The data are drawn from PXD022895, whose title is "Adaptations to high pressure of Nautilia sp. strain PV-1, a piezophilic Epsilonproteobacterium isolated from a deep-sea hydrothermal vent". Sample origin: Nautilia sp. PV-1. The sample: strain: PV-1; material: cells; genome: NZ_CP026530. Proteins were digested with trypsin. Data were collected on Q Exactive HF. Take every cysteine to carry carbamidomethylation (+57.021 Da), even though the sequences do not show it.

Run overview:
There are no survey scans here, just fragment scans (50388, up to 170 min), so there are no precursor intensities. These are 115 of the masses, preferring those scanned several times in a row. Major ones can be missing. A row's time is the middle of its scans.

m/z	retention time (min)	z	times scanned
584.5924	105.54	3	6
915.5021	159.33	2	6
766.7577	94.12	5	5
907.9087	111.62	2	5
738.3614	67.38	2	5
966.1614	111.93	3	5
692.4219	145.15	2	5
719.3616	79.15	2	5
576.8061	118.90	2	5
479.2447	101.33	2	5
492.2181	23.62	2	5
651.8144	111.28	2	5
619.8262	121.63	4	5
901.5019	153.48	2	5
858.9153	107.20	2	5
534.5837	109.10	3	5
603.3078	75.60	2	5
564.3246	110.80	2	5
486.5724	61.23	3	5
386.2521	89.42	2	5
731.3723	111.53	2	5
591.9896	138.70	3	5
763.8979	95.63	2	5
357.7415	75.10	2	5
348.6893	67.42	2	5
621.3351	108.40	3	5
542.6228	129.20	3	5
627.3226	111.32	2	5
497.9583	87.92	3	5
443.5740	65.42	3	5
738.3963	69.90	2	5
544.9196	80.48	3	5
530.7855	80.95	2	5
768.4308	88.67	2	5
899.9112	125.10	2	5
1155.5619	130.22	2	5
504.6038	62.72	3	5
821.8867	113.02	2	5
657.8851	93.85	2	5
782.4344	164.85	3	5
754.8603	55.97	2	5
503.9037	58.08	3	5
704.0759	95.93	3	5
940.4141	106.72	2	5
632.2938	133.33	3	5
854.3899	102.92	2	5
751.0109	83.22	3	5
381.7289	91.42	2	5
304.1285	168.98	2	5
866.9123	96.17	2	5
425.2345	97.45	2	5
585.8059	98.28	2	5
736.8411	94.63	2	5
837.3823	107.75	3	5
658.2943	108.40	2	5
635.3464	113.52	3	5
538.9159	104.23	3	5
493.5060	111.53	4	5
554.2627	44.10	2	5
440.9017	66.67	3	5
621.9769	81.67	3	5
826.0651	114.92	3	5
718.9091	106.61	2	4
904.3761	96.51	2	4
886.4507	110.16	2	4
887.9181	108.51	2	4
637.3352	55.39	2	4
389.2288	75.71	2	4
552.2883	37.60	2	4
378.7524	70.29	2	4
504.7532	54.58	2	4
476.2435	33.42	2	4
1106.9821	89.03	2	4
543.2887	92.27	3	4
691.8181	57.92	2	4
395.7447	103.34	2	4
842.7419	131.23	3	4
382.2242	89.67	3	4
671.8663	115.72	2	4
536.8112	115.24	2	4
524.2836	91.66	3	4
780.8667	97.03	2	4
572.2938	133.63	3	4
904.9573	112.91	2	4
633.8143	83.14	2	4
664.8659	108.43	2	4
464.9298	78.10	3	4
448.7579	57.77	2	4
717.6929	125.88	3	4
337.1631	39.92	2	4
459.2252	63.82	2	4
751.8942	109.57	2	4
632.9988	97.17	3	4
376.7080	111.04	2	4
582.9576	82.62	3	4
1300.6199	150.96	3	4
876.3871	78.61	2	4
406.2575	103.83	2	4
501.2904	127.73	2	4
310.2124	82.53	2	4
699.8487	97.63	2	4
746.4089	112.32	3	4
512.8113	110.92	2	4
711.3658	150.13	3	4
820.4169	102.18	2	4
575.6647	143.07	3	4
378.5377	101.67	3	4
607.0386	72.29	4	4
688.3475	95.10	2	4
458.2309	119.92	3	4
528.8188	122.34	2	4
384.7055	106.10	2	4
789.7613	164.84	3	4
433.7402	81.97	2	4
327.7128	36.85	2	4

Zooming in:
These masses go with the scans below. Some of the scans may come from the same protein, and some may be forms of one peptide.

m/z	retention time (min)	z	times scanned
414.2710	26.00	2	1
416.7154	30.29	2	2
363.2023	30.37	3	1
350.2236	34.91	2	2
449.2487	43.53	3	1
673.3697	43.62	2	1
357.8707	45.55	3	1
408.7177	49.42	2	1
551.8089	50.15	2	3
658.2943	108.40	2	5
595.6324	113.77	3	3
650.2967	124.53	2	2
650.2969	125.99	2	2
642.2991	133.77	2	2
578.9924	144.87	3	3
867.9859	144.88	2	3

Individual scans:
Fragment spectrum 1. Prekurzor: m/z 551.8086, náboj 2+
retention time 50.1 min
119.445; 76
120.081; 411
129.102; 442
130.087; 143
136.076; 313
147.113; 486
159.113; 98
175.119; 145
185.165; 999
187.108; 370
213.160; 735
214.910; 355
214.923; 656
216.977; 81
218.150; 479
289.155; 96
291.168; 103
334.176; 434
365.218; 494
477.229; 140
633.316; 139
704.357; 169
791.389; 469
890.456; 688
What it could be:
#1 IVVSAGVGEGSK, probability 99%
Protein: Large ribosomal subunit protein uL5 (rplE, B9L6M1, Nautilia profundicola)
Identified fragments:
| m/z | ion |
|---|---|
| 129.10 | y1-H2O |
| 130.09 | y1-NH3 |
| 147.11 | y1 |
| 159.11 | int(VS-CO) |
| 185.17 | a2 |
| 187.11 | int(VS) |
| 213.16 | b2 |
| 291.17 | y3 |
| 477.23 | y5 |
| 633.32 | y7 |
| 704.36 | y8 |
| 791.39 | y9 |
| 890.46 | y10 |

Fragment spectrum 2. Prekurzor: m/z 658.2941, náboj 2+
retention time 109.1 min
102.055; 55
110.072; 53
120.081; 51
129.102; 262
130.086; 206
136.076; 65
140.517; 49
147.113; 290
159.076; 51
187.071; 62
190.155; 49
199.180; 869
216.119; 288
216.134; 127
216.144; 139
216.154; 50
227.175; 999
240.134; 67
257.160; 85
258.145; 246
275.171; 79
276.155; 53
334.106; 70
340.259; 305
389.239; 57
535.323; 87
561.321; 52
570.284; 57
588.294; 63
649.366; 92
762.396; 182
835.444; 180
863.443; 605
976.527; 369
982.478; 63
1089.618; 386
What it could be:
#1 GEM[+15.9949]M[+15.9949]WNFLQK, probability 99%
Protein: Large ribosomal subunit protein uL5 (rplE, B9L6M1, Nautilia profundicola)
Identified fragments:
| m/z | ion |
|---|---|
| 102.06 | Imm-E |
| 120.08 | Imm-F |
| 129.10 | y1-H2O |
| 130.09 | y1-NH3 |
| 147.11 | y1 |
| 159.08 | a2 |
| 187.07 | b2 |
| 257.16 | y2-H2O |
| 258.15 | y2-NH3 |
| 275.17 | y2 |
| 334.11 | b3 |
| 535.32 | y4 |
| 649.37 | y5 |
| 835.44 | y6 |
| 982.48 | y7 |

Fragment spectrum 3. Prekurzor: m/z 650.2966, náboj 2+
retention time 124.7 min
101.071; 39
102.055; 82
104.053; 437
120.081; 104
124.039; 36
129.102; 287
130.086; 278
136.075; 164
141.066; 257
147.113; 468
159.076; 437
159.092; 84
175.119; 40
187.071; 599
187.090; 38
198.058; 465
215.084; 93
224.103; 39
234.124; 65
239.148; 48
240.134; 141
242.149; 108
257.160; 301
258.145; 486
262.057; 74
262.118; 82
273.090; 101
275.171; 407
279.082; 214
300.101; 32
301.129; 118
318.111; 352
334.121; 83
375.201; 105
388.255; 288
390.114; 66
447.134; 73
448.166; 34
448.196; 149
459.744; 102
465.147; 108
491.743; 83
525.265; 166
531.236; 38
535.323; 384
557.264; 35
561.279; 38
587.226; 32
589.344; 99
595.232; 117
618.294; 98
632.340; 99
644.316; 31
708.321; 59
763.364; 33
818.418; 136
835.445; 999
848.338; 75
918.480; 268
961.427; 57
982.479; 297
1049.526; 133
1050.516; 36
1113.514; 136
Relative to scan 2, the neutral mass is about 15.99 Da lighter. The peaks in common include scan 2's b2, y1, y2, y4, y6 and y7. Moved by the same mass: that scan's b3 to 318.11.
What it could be:
#1 GEMM[+15.9949]WNFLQK, probability 99%
Protein: Large ribosomal subunit protein uL5 (rplE, B9L6M1, Nautilia profundicola)
Identified fragments:
| m/z | ion |
|---|---|
| 101.07 | Imm-Q |
| 102.06 | Imm-E |
| 104.05 | Imm-M |
| 120.08 | Imm-F |
| 129.10 | y1-H2O |
| 130.09 | y1-NH3 |
| 147.11 | y1 |
| 159.08 | a2 |
| 159.09 | Imm-W |
| 187.07 | b2 |
| 234.12 | int(NF-CO) |
| 242.15 | int(LQ) |
| 257.16 | y2-H2O |
| 258.15 | y2-NH3 |
| 262.12 | int(NF) |
| 275.17 | y2 |
| 279.08 | int(MM[+15.9949]) |
| 300.10 | b3-H2O |
| 301.13 | int(WN) |
| 318.11 | b3 |
| 334.12 | int(M[+15.9949]W) |
| 375.20 | int(NFL) |
| 388.26 | y3 |
| 447.13 | b4-H2O |
| 448.17 | int(M[+15.9949]WN) |
| 448.20 | int(WNF) |
| 459.74 | y7-CH4SO²⁺ |
| 465.15 | b4 |
| 491.74 | y7²⁺ |
| 525.27 | y8-CH4SO²⁺ |
| 535.32 | y4 |
| 557.26 | y8²⁺ |
| 561.28 | int(WNFL) |
| 587.23 | b5-CH4SO |
| 595.23 | int(M[+15.9949]WNF) |
| 618.29 | precursor-CH4SO²⁺ |
| 632.34 | y5-NH3 |
| 818.42 | y6-NH3 |
| 835.45 | y6 |
| 848.34 | b7-CH4SO |
| 918.48 | y7-CH4SO |
| 961.43 | b8-CH4SO |
| 982.48 | y7 |
| 1049.53 | y8-CH4SO |
| 1113.51 | y8 |

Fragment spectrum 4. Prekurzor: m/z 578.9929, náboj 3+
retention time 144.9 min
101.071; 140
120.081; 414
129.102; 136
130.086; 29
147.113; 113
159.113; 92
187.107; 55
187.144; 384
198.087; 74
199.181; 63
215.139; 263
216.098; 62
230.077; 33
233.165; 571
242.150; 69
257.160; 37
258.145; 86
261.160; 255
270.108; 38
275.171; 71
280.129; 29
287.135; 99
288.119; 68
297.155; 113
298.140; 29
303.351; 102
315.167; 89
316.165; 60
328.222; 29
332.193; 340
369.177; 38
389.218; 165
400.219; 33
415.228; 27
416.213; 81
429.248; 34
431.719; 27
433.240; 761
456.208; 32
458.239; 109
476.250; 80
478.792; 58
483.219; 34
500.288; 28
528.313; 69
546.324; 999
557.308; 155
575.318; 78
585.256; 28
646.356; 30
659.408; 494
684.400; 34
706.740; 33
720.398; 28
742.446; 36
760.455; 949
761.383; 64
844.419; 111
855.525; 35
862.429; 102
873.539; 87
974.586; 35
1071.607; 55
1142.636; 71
What it could be:
#1 FLQSVADTLTIITGQK, probability 99%
Protein: Large ribosomal subunit protein uL5 (rplE, B9L6M1, Nautilia profundicola)
Identified fragments:
| m/z | ion |
|---|---|
| 101.07 | Imm-Q |
| 120.08 | Imm-F |
| 129.10 | y1-H2O |
| 130.09 | y1-NH3 |
| 147.11 | y1 |
| 159.11 | int(SV-CO) |
| 187.11 | int(SV) |
| 187.14 | int(TL-CO) |
| 198.09 | int(QS-H2O) |
| 215.14 | int(TL) |
| 216.10 | int(QS) |
| 233.17 | a2 |
| 242.15 | int(LQ) |
| 257.16 | y2-H2O |
| 258.15 | y2-NH3 |
| 261.16 | b2 |
| 270.11 | int(ADT-H2O) |
| 275.17 | y2 |
| 287.14 | int(TGQ) |
| 288.12 | int(ADT) |
| 315.17 | y3-NH3 |
| 328.22 | int(LTI) |
| 332.19 | y3 |
| 389.22 | b3 |
| 400.22 | int(ITGQ) |
| 415.23 | y4-H2O |
| 416.21 | y4-NH3 |
| 433.24 | y4 |
| 458.24 | b4-H2O |
| 476.25 | b4 |
| 478.79 | y9-H2O²⁺ |
| 528.31 | y5-H2O |
| 546.32 | y5 |
| 557.31 | b5-H2O |
| 575.32 | b5 |
| 646.36 | b6 |
| 659.41 | y6 |
| 742.45 | y7-H2O |
| 760.46 | y7 |
| 761.38 | b7 |
| 844.42 | b8-H2O |
| 855.53 | y8-H2O |
| 862.43 | b8 |
| 873.54 | y8 |
| 974.59 | y9 |
| 1071.61 | y10-H2O |
| 1142.64 | y11-H2O |

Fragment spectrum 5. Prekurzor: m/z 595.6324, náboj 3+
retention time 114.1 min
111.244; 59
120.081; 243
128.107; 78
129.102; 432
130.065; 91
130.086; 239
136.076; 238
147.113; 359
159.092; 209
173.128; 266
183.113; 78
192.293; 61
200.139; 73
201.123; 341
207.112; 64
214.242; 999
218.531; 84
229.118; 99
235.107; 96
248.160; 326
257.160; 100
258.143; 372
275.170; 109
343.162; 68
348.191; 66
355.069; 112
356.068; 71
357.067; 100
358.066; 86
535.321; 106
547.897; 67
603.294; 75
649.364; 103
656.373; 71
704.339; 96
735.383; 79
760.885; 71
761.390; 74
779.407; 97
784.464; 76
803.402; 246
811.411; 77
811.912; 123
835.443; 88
Compared with scan 2, this peptide measures about 469.30 Da heavier. Shared peaks include that scan's y1, y2, y4, y5 and y6. Shifted by that mass: scan 2's b2 to 656.37 (b6 here), b3 to 803.40 (b7 here).
What it could be:
#1 VTLRGEM[+15.9949]M[+15.9949]WNFLQK, probability 99%
Protein: Large ribosomal subunit protein uL5 (rplE, B9L6M1, Nautilia profundicola)
Identified fragments:
| m/z | ion |
|---|---|
| 120.08 | Imm-F |
| 129.10 | y1-H2O |
| 130.09 | y1-NH3 |
| 147.11 | y1 |
| 159.09 | Imm-W |
| 173.13 | a2 |
| 183.11 | b2-H2O |
| 201.12 | b2 |
| 257.16 | y2-H2O |
| 258.14 | y2-NH3 |
| 275.17 | y2 |
| 535.32 | y4 |
| 649.36 | y5 |
| 656.37 | b6 |
| 803.40 | b7 |
| 835.44 | y6 |

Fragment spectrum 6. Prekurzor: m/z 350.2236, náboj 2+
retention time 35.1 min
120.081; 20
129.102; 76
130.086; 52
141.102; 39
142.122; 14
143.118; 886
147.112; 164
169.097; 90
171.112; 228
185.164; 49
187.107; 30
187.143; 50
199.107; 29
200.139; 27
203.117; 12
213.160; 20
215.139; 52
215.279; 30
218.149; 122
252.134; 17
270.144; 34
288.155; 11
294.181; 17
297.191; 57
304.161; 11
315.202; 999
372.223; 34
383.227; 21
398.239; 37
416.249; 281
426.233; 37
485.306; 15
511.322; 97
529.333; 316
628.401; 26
What it could be:
#1 AVITPAK, probability 99%
Protein: Large ribosomal subunit protein uL5 (rplE, B9L6M1, Nautilia profundicola)
Identified fragments:
| m/z | ion |
|---|---|
| 129.10 | y1-H2O |
| 130.09 | y1-NH3 |
| 141.10 | int(PA-CO) |
| 143.12 | a2 |
| 147.11 | y1 |
| 169.10 | int(PA) |
| 171.11 | b2 |
| 185.16 | int(VI-CO) |
| 187.14 | int(IT-CO) |
| 199.11 | int(TP) |
| 200.14 | y2-H2O |
| 213.16 | int(VI) |
| 215.14 | int(IT) |
| 218.15 | y2 |
| 252.13 | int(TPA-H2O) |
| 270.14 | int(TPA) |
| 297.19 | y3-H2O |
| 315.20 | y3 |
| 383.23 | int(ITPA) |
| 398.24 | y4-H2O |
| 416.25 | y4 |
| 511.32 | y5-H2O |
| 529.33 | y5 |
| 628.40 | y6 |

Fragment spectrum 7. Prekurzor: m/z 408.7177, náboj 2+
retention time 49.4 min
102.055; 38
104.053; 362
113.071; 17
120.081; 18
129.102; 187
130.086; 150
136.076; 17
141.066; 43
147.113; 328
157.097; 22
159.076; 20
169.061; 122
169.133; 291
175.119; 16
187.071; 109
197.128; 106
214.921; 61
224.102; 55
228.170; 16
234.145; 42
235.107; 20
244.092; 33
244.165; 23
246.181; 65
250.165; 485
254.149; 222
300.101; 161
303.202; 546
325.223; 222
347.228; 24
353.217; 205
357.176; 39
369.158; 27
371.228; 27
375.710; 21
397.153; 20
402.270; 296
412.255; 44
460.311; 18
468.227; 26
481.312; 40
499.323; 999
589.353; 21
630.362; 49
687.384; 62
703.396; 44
What it could be:
#1 EGMPVGVK, probability 99%
Protein: Large ribosomal subunit protein uL5 (rplE, B9L6M1, Nautilia profundicola)
Identified fragments:
| m/z | ion |
|---|---|
| 102.06 | a1 |
| 104.05 | Imm-M |
| 129.10 | y1-H2O |
| 130.09 | y1-NH3 |
| 147.11 | y1 |
| 157.10 | int(VG) |
| 159.08 | a2 |
| 169.06 | b2-H2O |
| 169.13 | int(PV-CO) |
| 187.07 | b2 |
| 197.13 | int(PV) |
| 228.17 | y2-H2O |
| 246.18 | y2 |
| 250.17 | y5²⁺ |
| 254.15 | int(PVG) |
| 300.10 | b3-H2O |
| 303.20 | y3 |
| 353.22 | int(PVGV) |
| 397.15 | b4-H2O |
| 402.27 | y4 |
| 499.32 | y5 |
| 630.36 | y6 |
| 687.38 | y7 |

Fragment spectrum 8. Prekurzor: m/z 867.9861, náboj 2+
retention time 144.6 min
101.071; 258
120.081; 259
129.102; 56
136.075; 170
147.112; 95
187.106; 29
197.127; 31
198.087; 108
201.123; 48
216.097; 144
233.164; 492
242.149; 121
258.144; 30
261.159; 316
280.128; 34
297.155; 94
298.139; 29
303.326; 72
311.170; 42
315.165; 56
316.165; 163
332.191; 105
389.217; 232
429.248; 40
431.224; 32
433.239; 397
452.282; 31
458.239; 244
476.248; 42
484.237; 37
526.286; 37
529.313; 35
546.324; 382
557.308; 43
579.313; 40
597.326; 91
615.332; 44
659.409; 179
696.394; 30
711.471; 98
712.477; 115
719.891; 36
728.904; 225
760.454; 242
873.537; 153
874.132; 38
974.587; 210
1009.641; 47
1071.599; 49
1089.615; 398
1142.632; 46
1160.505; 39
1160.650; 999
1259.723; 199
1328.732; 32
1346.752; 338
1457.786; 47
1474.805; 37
The same neutral mass as scan 4, in a different charge state and at about the same time. The peaks in common include scan 4's y1, y3, y4, y5, y6, y7, y8 and y9.
What it could be:
#1 FLQSVADTLTIITGQK, probability 99%
Protein: Large ribosomal subunit protein uL5 (rplE, B9L6M1, Nautilia profundicola)
Identified fragments:
| m/z | ion |
|---|---|
| 101.07 | Imm-Q |
| 120.08 | Imm-F |
| 129.10 | y1-H2O |
| 147.11 | y1 |
| 187.11 | int(SV) |
| 198.09 | int(QS-H2O) |
| 216.10 | int(QS) |
| 233.16 | a2 |
| 242.15 | int(LQ) |
| 258.14 | y2-NH3 |
| 261.16 | b2 |
| 315.17 | y3-NH3 |
| 332.19 | y3 |
| 389.22 | b3 |
| 433.24 | y4 |
| 458.24 | b4-H2O |
| 476.25 | b4 |
| 546.32 | y5 |
| 557.31 | b5-H2O |
| 659.41 | y6 |
| 728.90 | y14-H2O²⁺ |
| 760.45 | y7 |
| 873.54 | y8 |
| 974.59 | y9 |
| 1071.60 | y10-H2O |
| 1089.62 | y10 |
| 1142.63 | y11-H2O |
| 1160.65 | y11 |
| 1259.72 | y12 |
| 1328.73 | y13-H2O |
| 1346.75 | y13 |
| 1457.79 | y14-NH3 |
| 1474.81 | y14 |

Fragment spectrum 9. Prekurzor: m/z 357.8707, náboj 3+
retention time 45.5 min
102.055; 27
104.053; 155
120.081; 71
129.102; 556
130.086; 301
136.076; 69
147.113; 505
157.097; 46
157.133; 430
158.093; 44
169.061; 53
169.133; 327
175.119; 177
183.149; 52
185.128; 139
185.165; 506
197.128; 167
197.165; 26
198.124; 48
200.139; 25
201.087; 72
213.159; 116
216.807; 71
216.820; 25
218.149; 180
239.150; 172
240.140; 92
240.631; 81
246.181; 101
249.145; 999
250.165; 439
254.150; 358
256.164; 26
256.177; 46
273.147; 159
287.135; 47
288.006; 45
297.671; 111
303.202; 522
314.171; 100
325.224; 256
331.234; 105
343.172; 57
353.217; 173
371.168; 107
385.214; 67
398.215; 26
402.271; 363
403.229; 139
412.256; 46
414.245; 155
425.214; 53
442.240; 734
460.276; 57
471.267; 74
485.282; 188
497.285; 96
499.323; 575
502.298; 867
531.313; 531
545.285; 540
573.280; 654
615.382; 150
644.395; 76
Relative to scan 7, the neutral mass is about 255.17 Da heavier. Recurring here: scan 7's y1, y2, y3, y4, y5 and y5²⁺. Shifted by that mass: scan 7's b2 to 442.24 (b4 here).
What it could be:
#1 VREGMPVGVK, probability 99%
Protein: Large ribosomal subunit protein uL5 (rplE, B9L6M1, Nautilia profundicola)
Identified fragments:
| m/z | ion |
|---|---|
| 102.06 | Imm-E |
| 104.05 | Imm-M |
| 120.08 | b2-NH3²⁺ |
| 129.10 | y1-H2O |
| 130.09 | y1-NH3 |
| 147.11 | y1 |
| 239.15 | b2-NH3 |
| 246.18 | y2 |
| 250.17 | y5²⁺ |
| 254.15 | int(PVG) |
| 256.16 | int(VGV) |
| 256.18 | b2 |
| 303.20 | y3 |
| 343.17 | int(REG) |
| 353.22 | int(PVGV) |
| 402.27 | y4 |
| 414.25 | a4 |
| 425.21 | b4-NH3 |
| 442.24 | b4 |
| 499.32 | y5 |
| 545.29 | a5 |
| 573.28 | b5 |

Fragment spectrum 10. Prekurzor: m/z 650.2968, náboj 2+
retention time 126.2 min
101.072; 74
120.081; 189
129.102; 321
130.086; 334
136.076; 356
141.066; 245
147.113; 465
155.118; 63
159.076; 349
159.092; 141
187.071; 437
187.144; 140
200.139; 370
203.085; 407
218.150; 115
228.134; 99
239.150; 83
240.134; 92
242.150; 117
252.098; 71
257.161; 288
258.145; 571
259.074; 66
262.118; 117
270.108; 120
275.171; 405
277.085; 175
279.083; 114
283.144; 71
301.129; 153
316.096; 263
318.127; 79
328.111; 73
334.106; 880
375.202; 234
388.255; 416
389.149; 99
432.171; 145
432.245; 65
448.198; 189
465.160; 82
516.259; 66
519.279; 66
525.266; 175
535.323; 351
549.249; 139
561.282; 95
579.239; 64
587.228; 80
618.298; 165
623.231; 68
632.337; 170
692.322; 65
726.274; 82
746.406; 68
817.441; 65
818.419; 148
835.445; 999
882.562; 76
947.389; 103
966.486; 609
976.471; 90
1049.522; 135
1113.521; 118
The same precursor as scan 3. A modification may sit on another residue here, which would move the fragments between the two sites. The peaks in common include scan 3's b2, y1, y2, y3, y4, y6 and y8.
What it could be:
#1 GEM[+15.9949]MWNFLQK, probability 99%
Protein: Large ribosomal subunit protein uL5 (rplE, B9L6M1, Nautilia profundicola)
Identified fragments:
| m/z | ion |
|---|---|
| 101.07 | Imm-Q |
| 120.08 | Imm-F |
| 129.10 | y1-H2O |
| 130.09 | y1-NH3 |
| 147.11 | y1 |
| 159.08 | a2 |
| 159.09 | Imm-W |
| 187.07 | b2 |
| 242.15 | int(LQ) |
| 257.16 | y2-H2O |
| 258.15 | y2-NH3 |
| 259.07 | int(EM[+15.9949]-H2O) |
| 262.12 | int(NF) |
| 270.11 | b3-CH4SO |
| 275.17 | y2 |
| 277.09 | int(EM[+15.9949]) |
| 279.08 | int(M[+15.9949]M) |
| 301.13 | int(WN) |
| 316.10 | b3-H2O |
| 318.13 | int(MW) |
| 334.11 | b3 |
| 375.20 | int(NFL) |
| 388.26 | y3 |
| 432.17 | int(MWN) |
| 448.20 | int(WNF) |
| 465.16 | int(M[+15.9949]MW) |
| 535.32 | y4 |
| 561.28 | int(WNFL) |
| 579.24 | int(MWNF) |
| 587.23 | b5-CH4SO |
| 618.30 | precursor-CH4SO²⁺ |
| 632.34 | y5-NH3 |
| 818.42 | y6-NH3 |
| 835.45 | y6 |
| 966.49 | y7 |
| 1049.52 | y8-CH4SO |
| 1113.52 | y8 |

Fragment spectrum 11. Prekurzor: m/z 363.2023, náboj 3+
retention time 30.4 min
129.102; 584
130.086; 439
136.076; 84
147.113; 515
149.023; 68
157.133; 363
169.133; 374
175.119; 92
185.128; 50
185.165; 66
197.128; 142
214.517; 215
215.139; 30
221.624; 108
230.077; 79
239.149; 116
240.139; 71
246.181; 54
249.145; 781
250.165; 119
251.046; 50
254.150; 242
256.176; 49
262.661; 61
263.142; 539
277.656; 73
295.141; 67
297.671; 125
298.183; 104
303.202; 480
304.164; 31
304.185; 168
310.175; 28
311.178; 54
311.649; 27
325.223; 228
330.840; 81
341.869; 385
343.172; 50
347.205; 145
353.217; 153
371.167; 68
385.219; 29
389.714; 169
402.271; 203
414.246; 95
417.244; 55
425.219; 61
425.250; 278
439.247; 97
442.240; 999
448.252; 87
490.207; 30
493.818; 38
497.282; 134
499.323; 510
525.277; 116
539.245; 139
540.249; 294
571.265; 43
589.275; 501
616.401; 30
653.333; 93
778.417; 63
Compared with scan 9, the neutral mass is about 15.99 Da heavier. The peaks in common include that scan's b2, b4, y1, y2, y3, y4, y5 and y5²⁺. Shifted by that mass: that scan's b5 to 589.28.
What it could be:
#1 VREGM[+15.9949]PVGVK, probability 99%
Protein: Large ribosomal subunit protein uL5 (rplE, B9L6M1, Nautilia profundicola)
Identified fragments:
| m/z | ion |
|---|---|
| 129.10 | y1-H2O |
| 130.09 | y1-NH3 |
| 147.11 | y1 |
| 221.62 | b4²⁺ |
| 239.15 | b2-NH3 |
| 246.18 | y2 |
| 250.17 | y5²⁺ |
| 254.15 | int(PVG) |
| 256.18 | b2 |
| 295.14 | b5²⁺ |
| 303.20 | y3 |
| 341.87 | precursor-CH4SO³⁺ |
| 343.17 | int(REG) |
| 353.22 | int(PVGV) |
| 385.22 | b3 |
| 402.27 | y4 |
| 414.25 | a4 |
| 442.24 | b4 |
| 490.21 | int(REGM[+15.9949]) |
| 499.32 | y5 |
| 525.28 | b5-CH4SO |
| 571.27 | b5-H2O |
| 589.28 | b5 |
| 778.42 | b8-CH4SO |

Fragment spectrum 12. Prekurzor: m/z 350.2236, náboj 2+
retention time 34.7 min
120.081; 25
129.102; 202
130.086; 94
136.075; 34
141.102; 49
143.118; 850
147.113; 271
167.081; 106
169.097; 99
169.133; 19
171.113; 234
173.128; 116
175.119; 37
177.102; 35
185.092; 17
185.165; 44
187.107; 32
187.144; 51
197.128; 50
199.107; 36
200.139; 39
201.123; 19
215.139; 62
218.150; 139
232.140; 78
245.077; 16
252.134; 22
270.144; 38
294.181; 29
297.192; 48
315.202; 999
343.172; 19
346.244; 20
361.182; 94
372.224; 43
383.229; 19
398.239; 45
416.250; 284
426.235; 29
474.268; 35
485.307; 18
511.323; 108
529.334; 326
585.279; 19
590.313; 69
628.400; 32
The same precursor as scan 6 and at about the same time. The peaks in common include that scan's b2, y1, y2, y3, y4, y5 and y6.
What it could be:
#1 AVITPAK, probability 99%
Protein: Large ribosomal subunit protein uL5 (rplE, B9L6M1, Nautilia profundicola)
Identified fragments:
| m/z | ion |
|---|---|
| 129.10 | y1-H2O |
| 130.09 | y1-NH3 |
| 141.10 | int(PA-CO) |
| 143.12 | a2 |
| 147.11 | y1 |
| 169.10 | int(PA) |
| 171.11 | b2 |
| 187.14 | int(IT-CO) |
| 197.13 | int(IT-H2O) |
| 199.11 | int(TP) |
| 200.14 | y2-H2O |
| 201.12 | y2-NH3 |
| 215.14 | int(IT) |
| 218.15 | y2 |
| 252.13 | int(TPA-H2O) |
| 270.14 | int(TPA) |
| 297.19 | y3-H2O |
| 315.20 | y3 |
| 383.23 | int(ITPA) |
| 398.24 | y4-H2O |
| 416.25 | y4 |
| 511.32 | y5-H2O |
| 529.33 | y5 |
| 628.40 | y6 |

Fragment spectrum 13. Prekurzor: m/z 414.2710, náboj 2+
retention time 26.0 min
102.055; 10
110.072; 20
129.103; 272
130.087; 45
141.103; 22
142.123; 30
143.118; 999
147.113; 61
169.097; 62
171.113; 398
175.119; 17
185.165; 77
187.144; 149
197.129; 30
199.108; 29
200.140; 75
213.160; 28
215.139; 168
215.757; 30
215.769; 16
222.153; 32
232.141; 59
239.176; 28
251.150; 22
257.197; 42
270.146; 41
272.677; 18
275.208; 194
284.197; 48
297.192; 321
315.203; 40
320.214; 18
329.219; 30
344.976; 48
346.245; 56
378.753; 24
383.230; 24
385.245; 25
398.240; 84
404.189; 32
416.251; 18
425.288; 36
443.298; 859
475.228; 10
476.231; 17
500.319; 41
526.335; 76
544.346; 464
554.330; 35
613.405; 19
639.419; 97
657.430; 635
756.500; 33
Against scan 6, this peptide measures about 128.09 Da heavier. The peaks in common include scan 6's b2 and y1. Moved by the same mass: scan 6's y2 to 346.25 (y3 here), y3 to 443.30 (y4 here), y4 to 544.35 (y5 here), y5 to 657.43 (y6 here), y6 to 756.50 (y7 here).
What it could be:
#1 AVITPAKK, probability 99%
Protein: Large ribosomal subunit protein uL5 (rplE, B9L6M1, Nautilia profundicola)
Identified fragments:
| m/z | ion |
|---|---|
| 129.10 | y1-H2O |
| 130.09 | y1-NH3 |
| 141.10 | int(PA-CO) |
| 143.12 | a2 |
| 147.11 | y1 |
| 169.10 | int(PA) |
| 171.11 | b2 |
| 185.17 | int(VI-CO) |
| 187.14 | int(IT-CO) |
| 197.13 | int(IT-H2O) |
| 199.11 | int(TP) |
| 200.14 | int(AK) |
| 213.16 | int(VI) |
| 215.14 | int(IT) |
| 222.15 | y4²⁺ |
| 257.20 | y2-H2O |
| 270.15 | int(TPA) |
| 272.68 | y5²⁺ |
| 275.21 | y2 |
| 284.20 | b3 |
| 297.19 | int(PAK) |
| 320.21 | y6-H2O²⁺ |
| 329.22 | y6²⁺ |
| 346.25 | y3 |
| 378.75 | y7²⁺ |
| 383.23 | int(ITPA) |
| 385.25 | b4 |
| 398.24 | int(TPAK) |
| 425.29 | y4-H2O |
| 443.30 | y4 |
| 526.34 | y5-H2O |
| 544.35 | y5 |
| 639.42 | y6-H2O |
| 657.43 | y6 |
| 756.50 | y7 |

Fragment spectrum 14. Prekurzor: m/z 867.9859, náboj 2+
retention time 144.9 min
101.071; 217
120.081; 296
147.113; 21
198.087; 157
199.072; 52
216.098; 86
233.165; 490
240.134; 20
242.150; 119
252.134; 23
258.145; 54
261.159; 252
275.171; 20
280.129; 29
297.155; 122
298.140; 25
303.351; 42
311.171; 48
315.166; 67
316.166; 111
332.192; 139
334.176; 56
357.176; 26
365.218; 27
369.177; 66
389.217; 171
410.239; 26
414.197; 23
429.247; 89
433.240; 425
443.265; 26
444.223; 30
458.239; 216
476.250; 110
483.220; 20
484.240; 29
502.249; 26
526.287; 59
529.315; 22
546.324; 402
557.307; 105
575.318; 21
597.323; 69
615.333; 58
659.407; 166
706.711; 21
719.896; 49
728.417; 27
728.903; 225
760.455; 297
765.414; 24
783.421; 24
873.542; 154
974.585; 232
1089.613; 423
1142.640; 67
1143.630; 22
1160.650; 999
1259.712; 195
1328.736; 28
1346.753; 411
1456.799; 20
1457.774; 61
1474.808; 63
Same neutral mass as scan 4, in a different charge state and at about the same time. Recurring here: that scan's y2, y3, y4, y5, y6, y7, y8 and y9.
What it could be:
#1 FLQSVADTLTIITGQK, probability 99%
Protein: Large ribosomal subunit protein uL5 (rplE, B9L6M1, Nautilia profundicola)
Identified fragments:
| m/z | ion |
|---|---|
| 101.07 | Imm-Q |
| 120.08 | Imm-F |
| 147.11 | y1 |
| 198.09 | int(QS-H2O) |
| 216.10 | int(QS) |
| 233.17 | a2 |
| 242.15 | int(LQ) |
| 258.15 | y2-NH3 |
| 261.16 | b2 |
| 275.17 | y2 |
| 315.17 | y3-NH3 |
| 332.19 | y3 |
| 389.22 | b3 |
| 433.24 | y4 |
| 458.24 | b4-H2O |
| 476.25 | b4 |
| 546.32 | y5 |
| 557.31 | b5-H2O |
| 575.32 | b5 |
| 659.41 | y6 |
| 728.90 | y14-H2O²⁺ |
| 760.46 | y7 |
| 873.54 | y8 |
| 974.59 | y9 |
| 1089.61 | y10 |
| 1142.64 | y11-H2O |
| 1143.63 | y11-NH3 |
| 1160.65 | y11 |
| 1259.71 | y12 |
| 1328.74 | y13-H2O |
| 1346.75 | y13 |
| 1456.80 | y14-H2O |
| 1457.77 | y14-NH3 |
| 1474.81 | y14 |

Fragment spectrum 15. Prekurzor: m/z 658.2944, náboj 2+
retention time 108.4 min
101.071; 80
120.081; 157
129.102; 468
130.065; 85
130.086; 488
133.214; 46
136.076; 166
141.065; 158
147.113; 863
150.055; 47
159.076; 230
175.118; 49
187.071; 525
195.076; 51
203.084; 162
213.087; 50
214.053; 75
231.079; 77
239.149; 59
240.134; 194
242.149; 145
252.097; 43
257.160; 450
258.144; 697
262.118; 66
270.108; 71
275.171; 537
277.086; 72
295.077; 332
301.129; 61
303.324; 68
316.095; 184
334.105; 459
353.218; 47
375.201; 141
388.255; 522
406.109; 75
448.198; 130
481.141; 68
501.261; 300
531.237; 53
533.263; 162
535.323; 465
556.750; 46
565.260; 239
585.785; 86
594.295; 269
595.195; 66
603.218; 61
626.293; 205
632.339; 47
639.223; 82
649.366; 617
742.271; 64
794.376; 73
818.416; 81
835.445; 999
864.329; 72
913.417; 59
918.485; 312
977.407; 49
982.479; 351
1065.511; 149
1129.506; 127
Same precursor as scan 2. Shared peaks include that scan's b2, b3, y1, y2, y4, y5, y6 and y7.
What it could be:
#1 GEM[+15.9949]M[+15.9949]WNFLQK, probability 99%
Protein: Large ribosomal subunit protein uL5 (rplE, B9L6M1, Nautilia profundicola)
Identified fragments:
| m/z | ion |
|---|---|
| 101.07 | Imm-Q |
| 120.08 | Imm-F |
| 129.10 | y1-H2O |
| 130.09 | y1-NH3 |
| 147.11 | y1 |
| 159.08 | a2 |
| 187.07 | b2 |
| 242.15 | int(LQ) |
| 257.16 | y2-H2O |
| 258.14 | y2-NH3 |
| 262.12 | int(NF) |
| 270.11 | b3-CH4SO |
| 275.17 | y2 |
| 277.09 | int(EM[+15.9949]) |
| 295.08 | int(M[+15.9949]M[+15.9949]) |
| 301.13 | int(WN) |
| 316.10 | b3-H2O |
| 334.11 | b3 |
| 375.20 | int(NFL) |
| 388.26 | y3 |
| 448.20 | int(WNF) |
| 481.14 | b4 |
| 533.26 | y8-CH4SO²⁺ |
| 535.32 | y4 |
| 556.75 | y8-NH3²⁺ |
| 565.26 | y8²⁺ |
| 595.20 | int(M[+15.9949]M[+15.9949]WN) |
| 603.22 | b5-CH4SO |
| 626.29 | precursor-CH4SO²⁺ |
| 632.34 | y5-NH3 |
| 649.37 | y5 |
| 818.42 | y6-NH3 |
| 835.45 | y6 |
| 864.33 | b7-CH4SO |
| 918.49 | y7-CH4SO |
| 982.48 | y7 |
| 1065.51 | y8-CH4SO |
| 1129.51 | y8 |

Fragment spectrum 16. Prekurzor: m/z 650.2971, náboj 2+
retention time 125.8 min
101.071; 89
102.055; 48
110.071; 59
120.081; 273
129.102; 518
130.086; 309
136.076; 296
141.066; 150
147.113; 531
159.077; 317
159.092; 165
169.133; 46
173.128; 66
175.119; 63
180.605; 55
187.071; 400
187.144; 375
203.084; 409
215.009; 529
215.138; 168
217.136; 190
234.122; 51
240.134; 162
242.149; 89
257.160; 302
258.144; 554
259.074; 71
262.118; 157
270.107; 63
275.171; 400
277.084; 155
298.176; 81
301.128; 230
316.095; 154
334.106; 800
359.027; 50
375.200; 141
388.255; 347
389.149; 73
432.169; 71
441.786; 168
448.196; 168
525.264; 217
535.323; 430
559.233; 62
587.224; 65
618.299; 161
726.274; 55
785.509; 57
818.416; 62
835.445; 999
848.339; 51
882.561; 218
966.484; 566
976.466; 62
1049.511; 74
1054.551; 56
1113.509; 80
Same precursor as scan 10 and at about the same time. Recurring here: that scan's b2, b3, y1, y2, y3, y4, y6 and y7.
What it could be:
#1 GEM[+15.9949]MWNFLQK, probability 99%
Protein: Large ribosomal subunit protein uL5 (rplE, B9L6M1, Nautilia profundicola)
Identified fragments:
| m/z | ion |
|---|---|
| 101.07 | Imm-Q |
| 102.06 | Imm-E |
| 120.08 | Imm-F |
| 129.10 | y1-H2O |
| 130.09 | y1-NH3 |
| 147.11 | y1 |
| 159.08 | a2 |
| 159.09 | Imm-W |
| 187.07 | b2 |
| 234.12 | int(NF-CO) |
| 242.15 | int(LQ) |
| 257.16 | y2-H2O |
| 258.14 | y2-NH3 |
| 259.07 | int(EM[+15.9949]-H2O) |
| 262.12 | int(NF) |
| 270.11 | b3-CH4SO |
| 275.17 | y2 |
| 277.08 | int(EM[+15.9949]) |
| 301.13 | int(WN) |
| 316.10 | b3-H2O |
| 334.11 | b3 |
| 375.20 | int(NFL) |
| 388.26 | y3 |
| 432.17 | int(MWN) |
| 448.20 | int(WNF) |
| 535.32 | y4 |
| 587.22 | b5-CH4SO |
| 618.30 | precursor-CH4SO²⁺ |
| 818.42 | y6-NH3 |
| 835.45 | y6 |
| 848.34 | b7-CH4SO |
| 966.48 | y7 |

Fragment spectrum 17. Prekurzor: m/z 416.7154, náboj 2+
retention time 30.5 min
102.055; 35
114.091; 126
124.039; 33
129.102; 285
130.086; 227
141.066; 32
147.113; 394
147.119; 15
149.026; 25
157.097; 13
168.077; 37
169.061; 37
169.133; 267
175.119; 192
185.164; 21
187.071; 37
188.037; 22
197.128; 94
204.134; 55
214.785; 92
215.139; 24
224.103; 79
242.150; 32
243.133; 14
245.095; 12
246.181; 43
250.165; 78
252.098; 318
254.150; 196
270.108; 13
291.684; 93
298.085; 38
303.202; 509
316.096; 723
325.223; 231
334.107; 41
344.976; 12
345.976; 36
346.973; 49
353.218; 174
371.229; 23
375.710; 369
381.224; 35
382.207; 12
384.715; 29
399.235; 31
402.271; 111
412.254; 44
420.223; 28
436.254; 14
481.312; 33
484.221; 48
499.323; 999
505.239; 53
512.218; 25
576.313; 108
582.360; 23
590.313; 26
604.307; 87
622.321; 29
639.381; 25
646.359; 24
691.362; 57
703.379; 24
Compared with scan 7, this peptide measures about 16.00 Da heavier. Shared peaks include that scan's b2, y1, y2, y3, y4, y5 and y5²⁺. Moved by the same mass: scan 7's y6 to 646.36, y7 to 703.38.
What it could be:
#1 EGM[+15.9949]PVGVK, probability 99%
Protein: Large ribosomal subunit protein uL5 (rplE, B9L6M1, Nautilia profundicola)
Identified fragments:
| m/z | ion |
|---|---|
| 102.06 | a1 |
| 129.10 | y1-H2O |
| 130.09 | y1-NH3 |
| 147.11 | y1 |
| 157.10 | int(VG) |
| 169.06 | b2-H2O |
| 169.13 | int(PV-CO) |
| 187.07 | b2 |
| 197.13 | int(PV) |
| 245.10 | int(M[+15.9949]P) |
| 246.18 | y2 |
| 250.17 | y5²⁺ |
| 254.15 | int(PVG) |
| 270.11 | b3-CH4SO |
| 303.20 | y3 |
| 316.10 | b3-H2O |
| 334.11 | b3 |
| 353.22 | int(PVGV) |
| 384.72 | precursor-CH4SO²⁺ |
| 402.27 | y4 |
| 499.32 | y5 |
| 512.22 | b5-H2O |
| 582.36 | y6-CH4SO |
| 622.32 | b7-CH4SO |
| 639.38 | y7-CH4SO |
| 646.36 | y6 |
| 703.38 | y7 |

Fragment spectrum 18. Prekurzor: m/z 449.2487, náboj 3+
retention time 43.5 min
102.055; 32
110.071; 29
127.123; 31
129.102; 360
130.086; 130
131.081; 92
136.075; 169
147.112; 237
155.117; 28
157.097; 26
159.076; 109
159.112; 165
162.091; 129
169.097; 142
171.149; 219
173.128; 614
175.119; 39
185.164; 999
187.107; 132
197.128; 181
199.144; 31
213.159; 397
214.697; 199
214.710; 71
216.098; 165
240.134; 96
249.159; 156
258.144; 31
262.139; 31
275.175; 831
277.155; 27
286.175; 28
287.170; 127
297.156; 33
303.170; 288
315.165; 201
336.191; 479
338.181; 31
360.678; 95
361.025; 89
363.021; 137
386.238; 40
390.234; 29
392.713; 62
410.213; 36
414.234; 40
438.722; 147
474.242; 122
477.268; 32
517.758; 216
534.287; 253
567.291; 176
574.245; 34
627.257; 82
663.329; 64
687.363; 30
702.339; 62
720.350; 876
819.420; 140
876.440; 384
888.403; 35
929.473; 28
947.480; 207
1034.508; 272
Relative to scan 1, the neutral mass is about 243.12 Da heavier. Recurring here: scan 1's b2 and y1. Moved by the same mass: that scan's y3 to 534.29 (y5 here), y5 to 720.35 (y7 here), y7 to 876.44 (y9 here), y8 to 947.48 (y10 here), y9 to 1034.51 (y11 here).
What it could be:
#1 IVVSAGVGEGSKDK, probability 99%
Protein: Large ribosomal subunit protein uL5 (rplE, B9L6M1, Nautilia profundicola)
Identified fragments:
| m/z | ion |
|---|---|
| 102.06 | Imm-E |
| 129.10 | y1-H2O |
| 130.09 | y1-NH3 |
| 131.08 | int(SA-CO) |
| 147.11 | y1 |
| 157.10 | int(GV) |
| 159.08 | int(SA) |
| 171.15 | int(VV-CO) |
| 185.16 | a2 |
| 187.11 | y3-NH3²⁺ |
| 199.14 | int(VV) |
| 213.16 | b2 |
| 216.10 | int(SAG) |
| 240.13 | int(VSA-H2O) |
| 258.14 | int(VSA) |
| 262.14 | y2 |
| 286.18 | int(VVS) |
| 315.17 | int(VSAG) |
| 360.68 | y7²⁺ |
| 390.23 | y3 |
| 410.21 | y8²⁺ |
| 438.72 | y9²⁺ |
| 474.24 | y10²⁺ |
| 477.27 | y4 |
| 517.76 | y11²⁺ |
| 534.29 | y5 |
| 567.29 | y12²⁺ |
| 663.33 | y6 |
| 702.34 | y7-H2O |
| 720.35 | y7 |
| 819.42 | y8 |
| 876.44 | y9 |
| 929.47 | y10-H2O |
| 947.48 | y10 |
| 1034.51 | y11 |

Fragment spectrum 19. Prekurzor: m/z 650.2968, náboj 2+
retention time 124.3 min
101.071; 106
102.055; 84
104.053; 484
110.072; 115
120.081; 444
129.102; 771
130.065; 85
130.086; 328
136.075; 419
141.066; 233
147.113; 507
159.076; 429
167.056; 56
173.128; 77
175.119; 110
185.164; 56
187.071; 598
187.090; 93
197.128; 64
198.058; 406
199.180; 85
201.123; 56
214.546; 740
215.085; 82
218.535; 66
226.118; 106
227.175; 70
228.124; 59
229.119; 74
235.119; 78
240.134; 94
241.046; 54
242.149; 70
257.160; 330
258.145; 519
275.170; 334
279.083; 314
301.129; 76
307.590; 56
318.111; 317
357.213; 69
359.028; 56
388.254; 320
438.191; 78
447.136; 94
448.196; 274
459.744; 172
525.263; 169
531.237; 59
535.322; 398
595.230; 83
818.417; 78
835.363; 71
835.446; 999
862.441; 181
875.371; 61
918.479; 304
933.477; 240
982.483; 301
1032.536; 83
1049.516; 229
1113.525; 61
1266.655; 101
Same precursor as scan 10, but 2 min earlier. A modification may sit on another residue here, which would move the fragments between the two sites. Recurring here: that scan's b2, y1, y2, y3, y4, y6 and y8.
What it could be:
#1 GEMM[+15.9949]WNFLQK, probability 99%
Protein: Large ribosomal subunit protein uL5 (rplE, B9L6M1, Nautilia profundicola)
Identified fragments:
| m/z | ion |
|---|---|
| 101.07 | Imm-Q |
| 102.06 | Imm-E |
| 104.05 | Imm-M |
| 120.08 | Imm-F |
| 129.10 | y1-H2O |
| 130.09 | y1-NH3 |
| 147.11 | y1 |
| 159.08 | a2 |
| 187.07 | b2 |
| 242.15 | int(LQ) |
| 257.16 | y2-H2O |
| 258.15 | y2-NH3 |
| 275.17 | y2 |
| 279.08 | int(MM[+15.9949]) |
| 301.13 | int(WN) |
| 318.11 | b3 |
| 388.25 | y3 |
| 447.14 | b4-H2O |
| 448.20 | int(WNF) |
| 535.32 | y4 |
| 595.23 | int(M[+15.9949]WNF) |
| 818.42 | y6-NH3 |
| 835.45 | y6 |
| 918.48 | y7-CH4SO |
| 982.48 | y7 |
| 1049.52 | y8-CH4SO |
| 1113.53 | y8 |

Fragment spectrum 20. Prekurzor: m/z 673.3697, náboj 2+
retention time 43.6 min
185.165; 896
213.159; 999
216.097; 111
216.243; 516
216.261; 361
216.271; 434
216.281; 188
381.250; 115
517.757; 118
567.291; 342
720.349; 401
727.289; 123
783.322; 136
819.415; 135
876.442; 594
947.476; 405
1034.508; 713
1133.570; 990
Same neutral mass as scan 18, at another charge and at about the same time. Shared peaks include scan 18's b2, y7, y8, y9, y10, y11, y11²⁺ and y12²⁺.
What it could be:
#1 IVVSAGVGEGSKDK, probability 90%
Protein: Large ribosomal subunit protein uL5 (rplE, B9L6M1, Nautilia profundicola)
Identified fragments:
| m/z | ion |
|---|---|
| 185.17 | a2 |
| 213.16 | b2 |
| 216.10 | int(SAG) |
| 381.25 | b4-H2O |
| 517.76 | y11²⁺ |
| 567.29 | y12²⁺ |
| 720.35 | y7 |
| 819.42 | y8 |
| 876.44 | y9 |
| 947.48 | y10 |
| 1034.51 | y11 |
| 1133.57 | y12 |

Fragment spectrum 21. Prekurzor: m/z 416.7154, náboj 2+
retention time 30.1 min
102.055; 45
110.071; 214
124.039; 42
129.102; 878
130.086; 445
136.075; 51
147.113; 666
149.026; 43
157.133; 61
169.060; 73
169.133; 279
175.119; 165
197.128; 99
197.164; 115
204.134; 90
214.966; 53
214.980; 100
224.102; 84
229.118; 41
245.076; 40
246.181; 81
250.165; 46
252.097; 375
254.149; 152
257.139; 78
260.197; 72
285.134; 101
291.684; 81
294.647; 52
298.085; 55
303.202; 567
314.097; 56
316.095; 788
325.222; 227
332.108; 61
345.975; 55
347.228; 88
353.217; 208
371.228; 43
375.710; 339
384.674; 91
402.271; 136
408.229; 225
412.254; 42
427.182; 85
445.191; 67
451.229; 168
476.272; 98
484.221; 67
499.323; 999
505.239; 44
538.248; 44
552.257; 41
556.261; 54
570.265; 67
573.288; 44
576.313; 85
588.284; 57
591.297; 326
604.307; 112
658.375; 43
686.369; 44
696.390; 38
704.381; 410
Same precursor as scan 17 and at about the same time. Shared peaks include scan 17's y1, y2, y3, y4, y5 and y5²⁺.
What it could be:
#1 EGM[+15.9949]PVGVK, probability 99%
Protein: Large ribosomal subunit protein uL5 (rplE, B9L6M1, Nautilia profundicola)
Identified fragments:
| m/z | ion |
|---|---|
| 102.06 | a1 |
| 129.10 | y1-H2O |
| 130.09 | y1-NH3 |
| 147.11 | y1 |
| 169.06 | b2-H2O |
| 246.18 | y2 |
| 250.17 | y5²⁺ |
| 254.15 | int(PVG) |
| 303.20 | y3 |
| 316.10 | b3-H2O |
| 353.22 | int(PVGV) |
| 402.27 | y4 |
| 499.32 | y5 |

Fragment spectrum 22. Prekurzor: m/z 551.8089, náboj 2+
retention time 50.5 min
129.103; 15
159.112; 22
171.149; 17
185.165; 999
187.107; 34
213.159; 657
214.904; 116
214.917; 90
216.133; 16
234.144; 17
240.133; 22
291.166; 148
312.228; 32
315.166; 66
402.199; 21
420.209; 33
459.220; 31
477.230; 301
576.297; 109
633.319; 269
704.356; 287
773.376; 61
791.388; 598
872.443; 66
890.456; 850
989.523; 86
The same precursor as scan 1 and at about the same time. Recurring here: that scan's b2, y3, y5, y7, y8, y9 and y10.
What it could be:
#1 IVVSAGVGEGSK, probability 99%
Protein: Large ribosomal subunit protein uL5 (rplE, B9L6M1, Nautilia profundicola)
Identified fragments:
| m/z | ion |
|---|---|
| 129.10 | y1-H2O |
| 159.11 | int(VS-CO) |
| 185.17 | a2 |
| 187.11 | int(VS) |
| 213.16 | b2 |
| 216.13 | y2-H2O |
| 234.14 | y2 |
| 291.17 | y3 |
| 312.23 | b3 |
| 315.17 | int(VSAG) |
| 402.20 | y4-H2O |
| 420.21 | y4 |
| 459.22 | y5-H2O |
| 477.23 | y5 |
| 576.30 | y6 |
| 633.32 | y7 |
| 704.36 | y8 |
| 773.38 | y9-H2O |
| 791.39 | y9 |
| 872.44 | y10-H2O |
| 890.46 | y10 |
| 989.52 | y11 |

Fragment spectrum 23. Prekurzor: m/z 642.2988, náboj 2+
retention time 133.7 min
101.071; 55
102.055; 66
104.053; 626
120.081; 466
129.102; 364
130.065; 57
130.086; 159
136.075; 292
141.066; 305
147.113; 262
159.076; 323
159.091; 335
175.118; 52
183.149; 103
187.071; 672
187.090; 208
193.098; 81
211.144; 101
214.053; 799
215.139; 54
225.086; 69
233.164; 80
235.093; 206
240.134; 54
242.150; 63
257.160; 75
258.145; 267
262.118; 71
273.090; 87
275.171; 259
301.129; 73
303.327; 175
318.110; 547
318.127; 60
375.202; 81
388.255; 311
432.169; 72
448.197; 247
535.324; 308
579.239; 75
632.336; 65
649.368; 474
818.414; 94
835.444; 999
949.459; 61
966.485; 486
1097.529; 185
Compared with scan 3, the neutral mass is about 16.00 Da lighter. Shared peaks include that scan's b2, b3, y1, y2, y3, y4 and y6. Shifted by that mass: that scan's y7 to 966.49, y8 to 1097.53.
What it could be:
#1 GEMMWNFLQK, probability 99%
Protein: Large ribosomal subunit protein uL5 (rplE, B9L6M1, Nautilia profundicola)
Identified fragments:
| m/z | ion |
|---|---|
| 101.07 | Imm-Q |
| 102.06 | Imm-E |
| 104.05 | Imm-M |
| 120.08 | Imm-F |
| 129.10 | y1-H2O |
| 130.09 | y1-NH3 |
| 147.11 | y1 |
| 159.08 | a2 |
| 159.09 | Imm-W |
| 187.07 | b2 |
| 242.15 | int(LQ) |
| 257.16 | y2-H2O |
| 258.15 | y2-NH3 |
| 262.12 | int(NF) |
| 275.17 | y2 |
| 301.13 | int(WN) |
| 318.11 | b3 |
| 318.13 | int(MW) |
| 375.20 | int(NFL) |
| 388.26 | y3 |
| 432.17 | int(MWN) |
| 448.20 | int(WNF) |
| 535.32 | y4 |
| 579.24 | int(MWNF) |
| 632.34 | y5-NH3 |
| 649.37 | y5 |
| 818.41 | y6-NH3 |
| 835.44 | y6 |
| 949.46 | y7-NH3 |
| 966.49 | y7 |
| 1097.53 | y8 |

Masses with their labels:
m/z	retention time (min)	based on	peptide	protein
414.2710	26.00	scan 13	AVITPAKK	rplE
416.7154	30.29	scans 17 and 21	EGM[+15.9949]PVGVK	rplE
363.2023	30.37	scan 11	VREGM[+15.9949]PVGVK	rplE
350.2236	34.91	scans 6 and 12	AVITPAK	rplE
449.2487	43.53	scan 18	IVVSAGVGEGSKDK	rplE
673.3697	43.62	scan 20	IVVSAGVGEGSKDK	rplE
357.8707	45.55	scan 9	VREGMPVGVK	rplE
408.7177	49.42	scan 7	EGMPVGVK	rplE
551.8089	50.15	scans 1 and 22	IVVSAGVGEGSK	rplE
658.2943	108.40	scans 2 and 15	GEM[+15.9949]M[+15.9949]WNFLQK	rplE
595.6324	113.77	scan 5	VTLRGEM[+15.9949]M[+15.9949]WNFLQK	rplE
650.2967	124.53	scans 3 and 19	GEMM[+15.9949]WNFLQK	rplE
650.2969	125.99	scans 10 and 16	GEM[+15.9949]MWNFLQK	rplE
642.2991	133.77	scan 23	GEMMWNFLQK	rplE
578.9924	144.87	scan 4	FLQSVADTLTIITGQK	rplE
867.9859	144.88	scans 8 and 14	FLQSVADTLTIITGQK	rplE

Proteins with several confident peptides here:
- Scans 1, 2, 3, 4, 5, 6, 7, 8, 9, 10, 11, 12, 13, 14, 15, 16, 17, 18, 19, 20, 21, 22 and 23: 9 peptides of Large ribosomal subunit protein uL5 (rplE, B9L6M1, Nautilia profundicola). These scans cover residues 34-47, 49-72 and 79-102 of its 181 residues.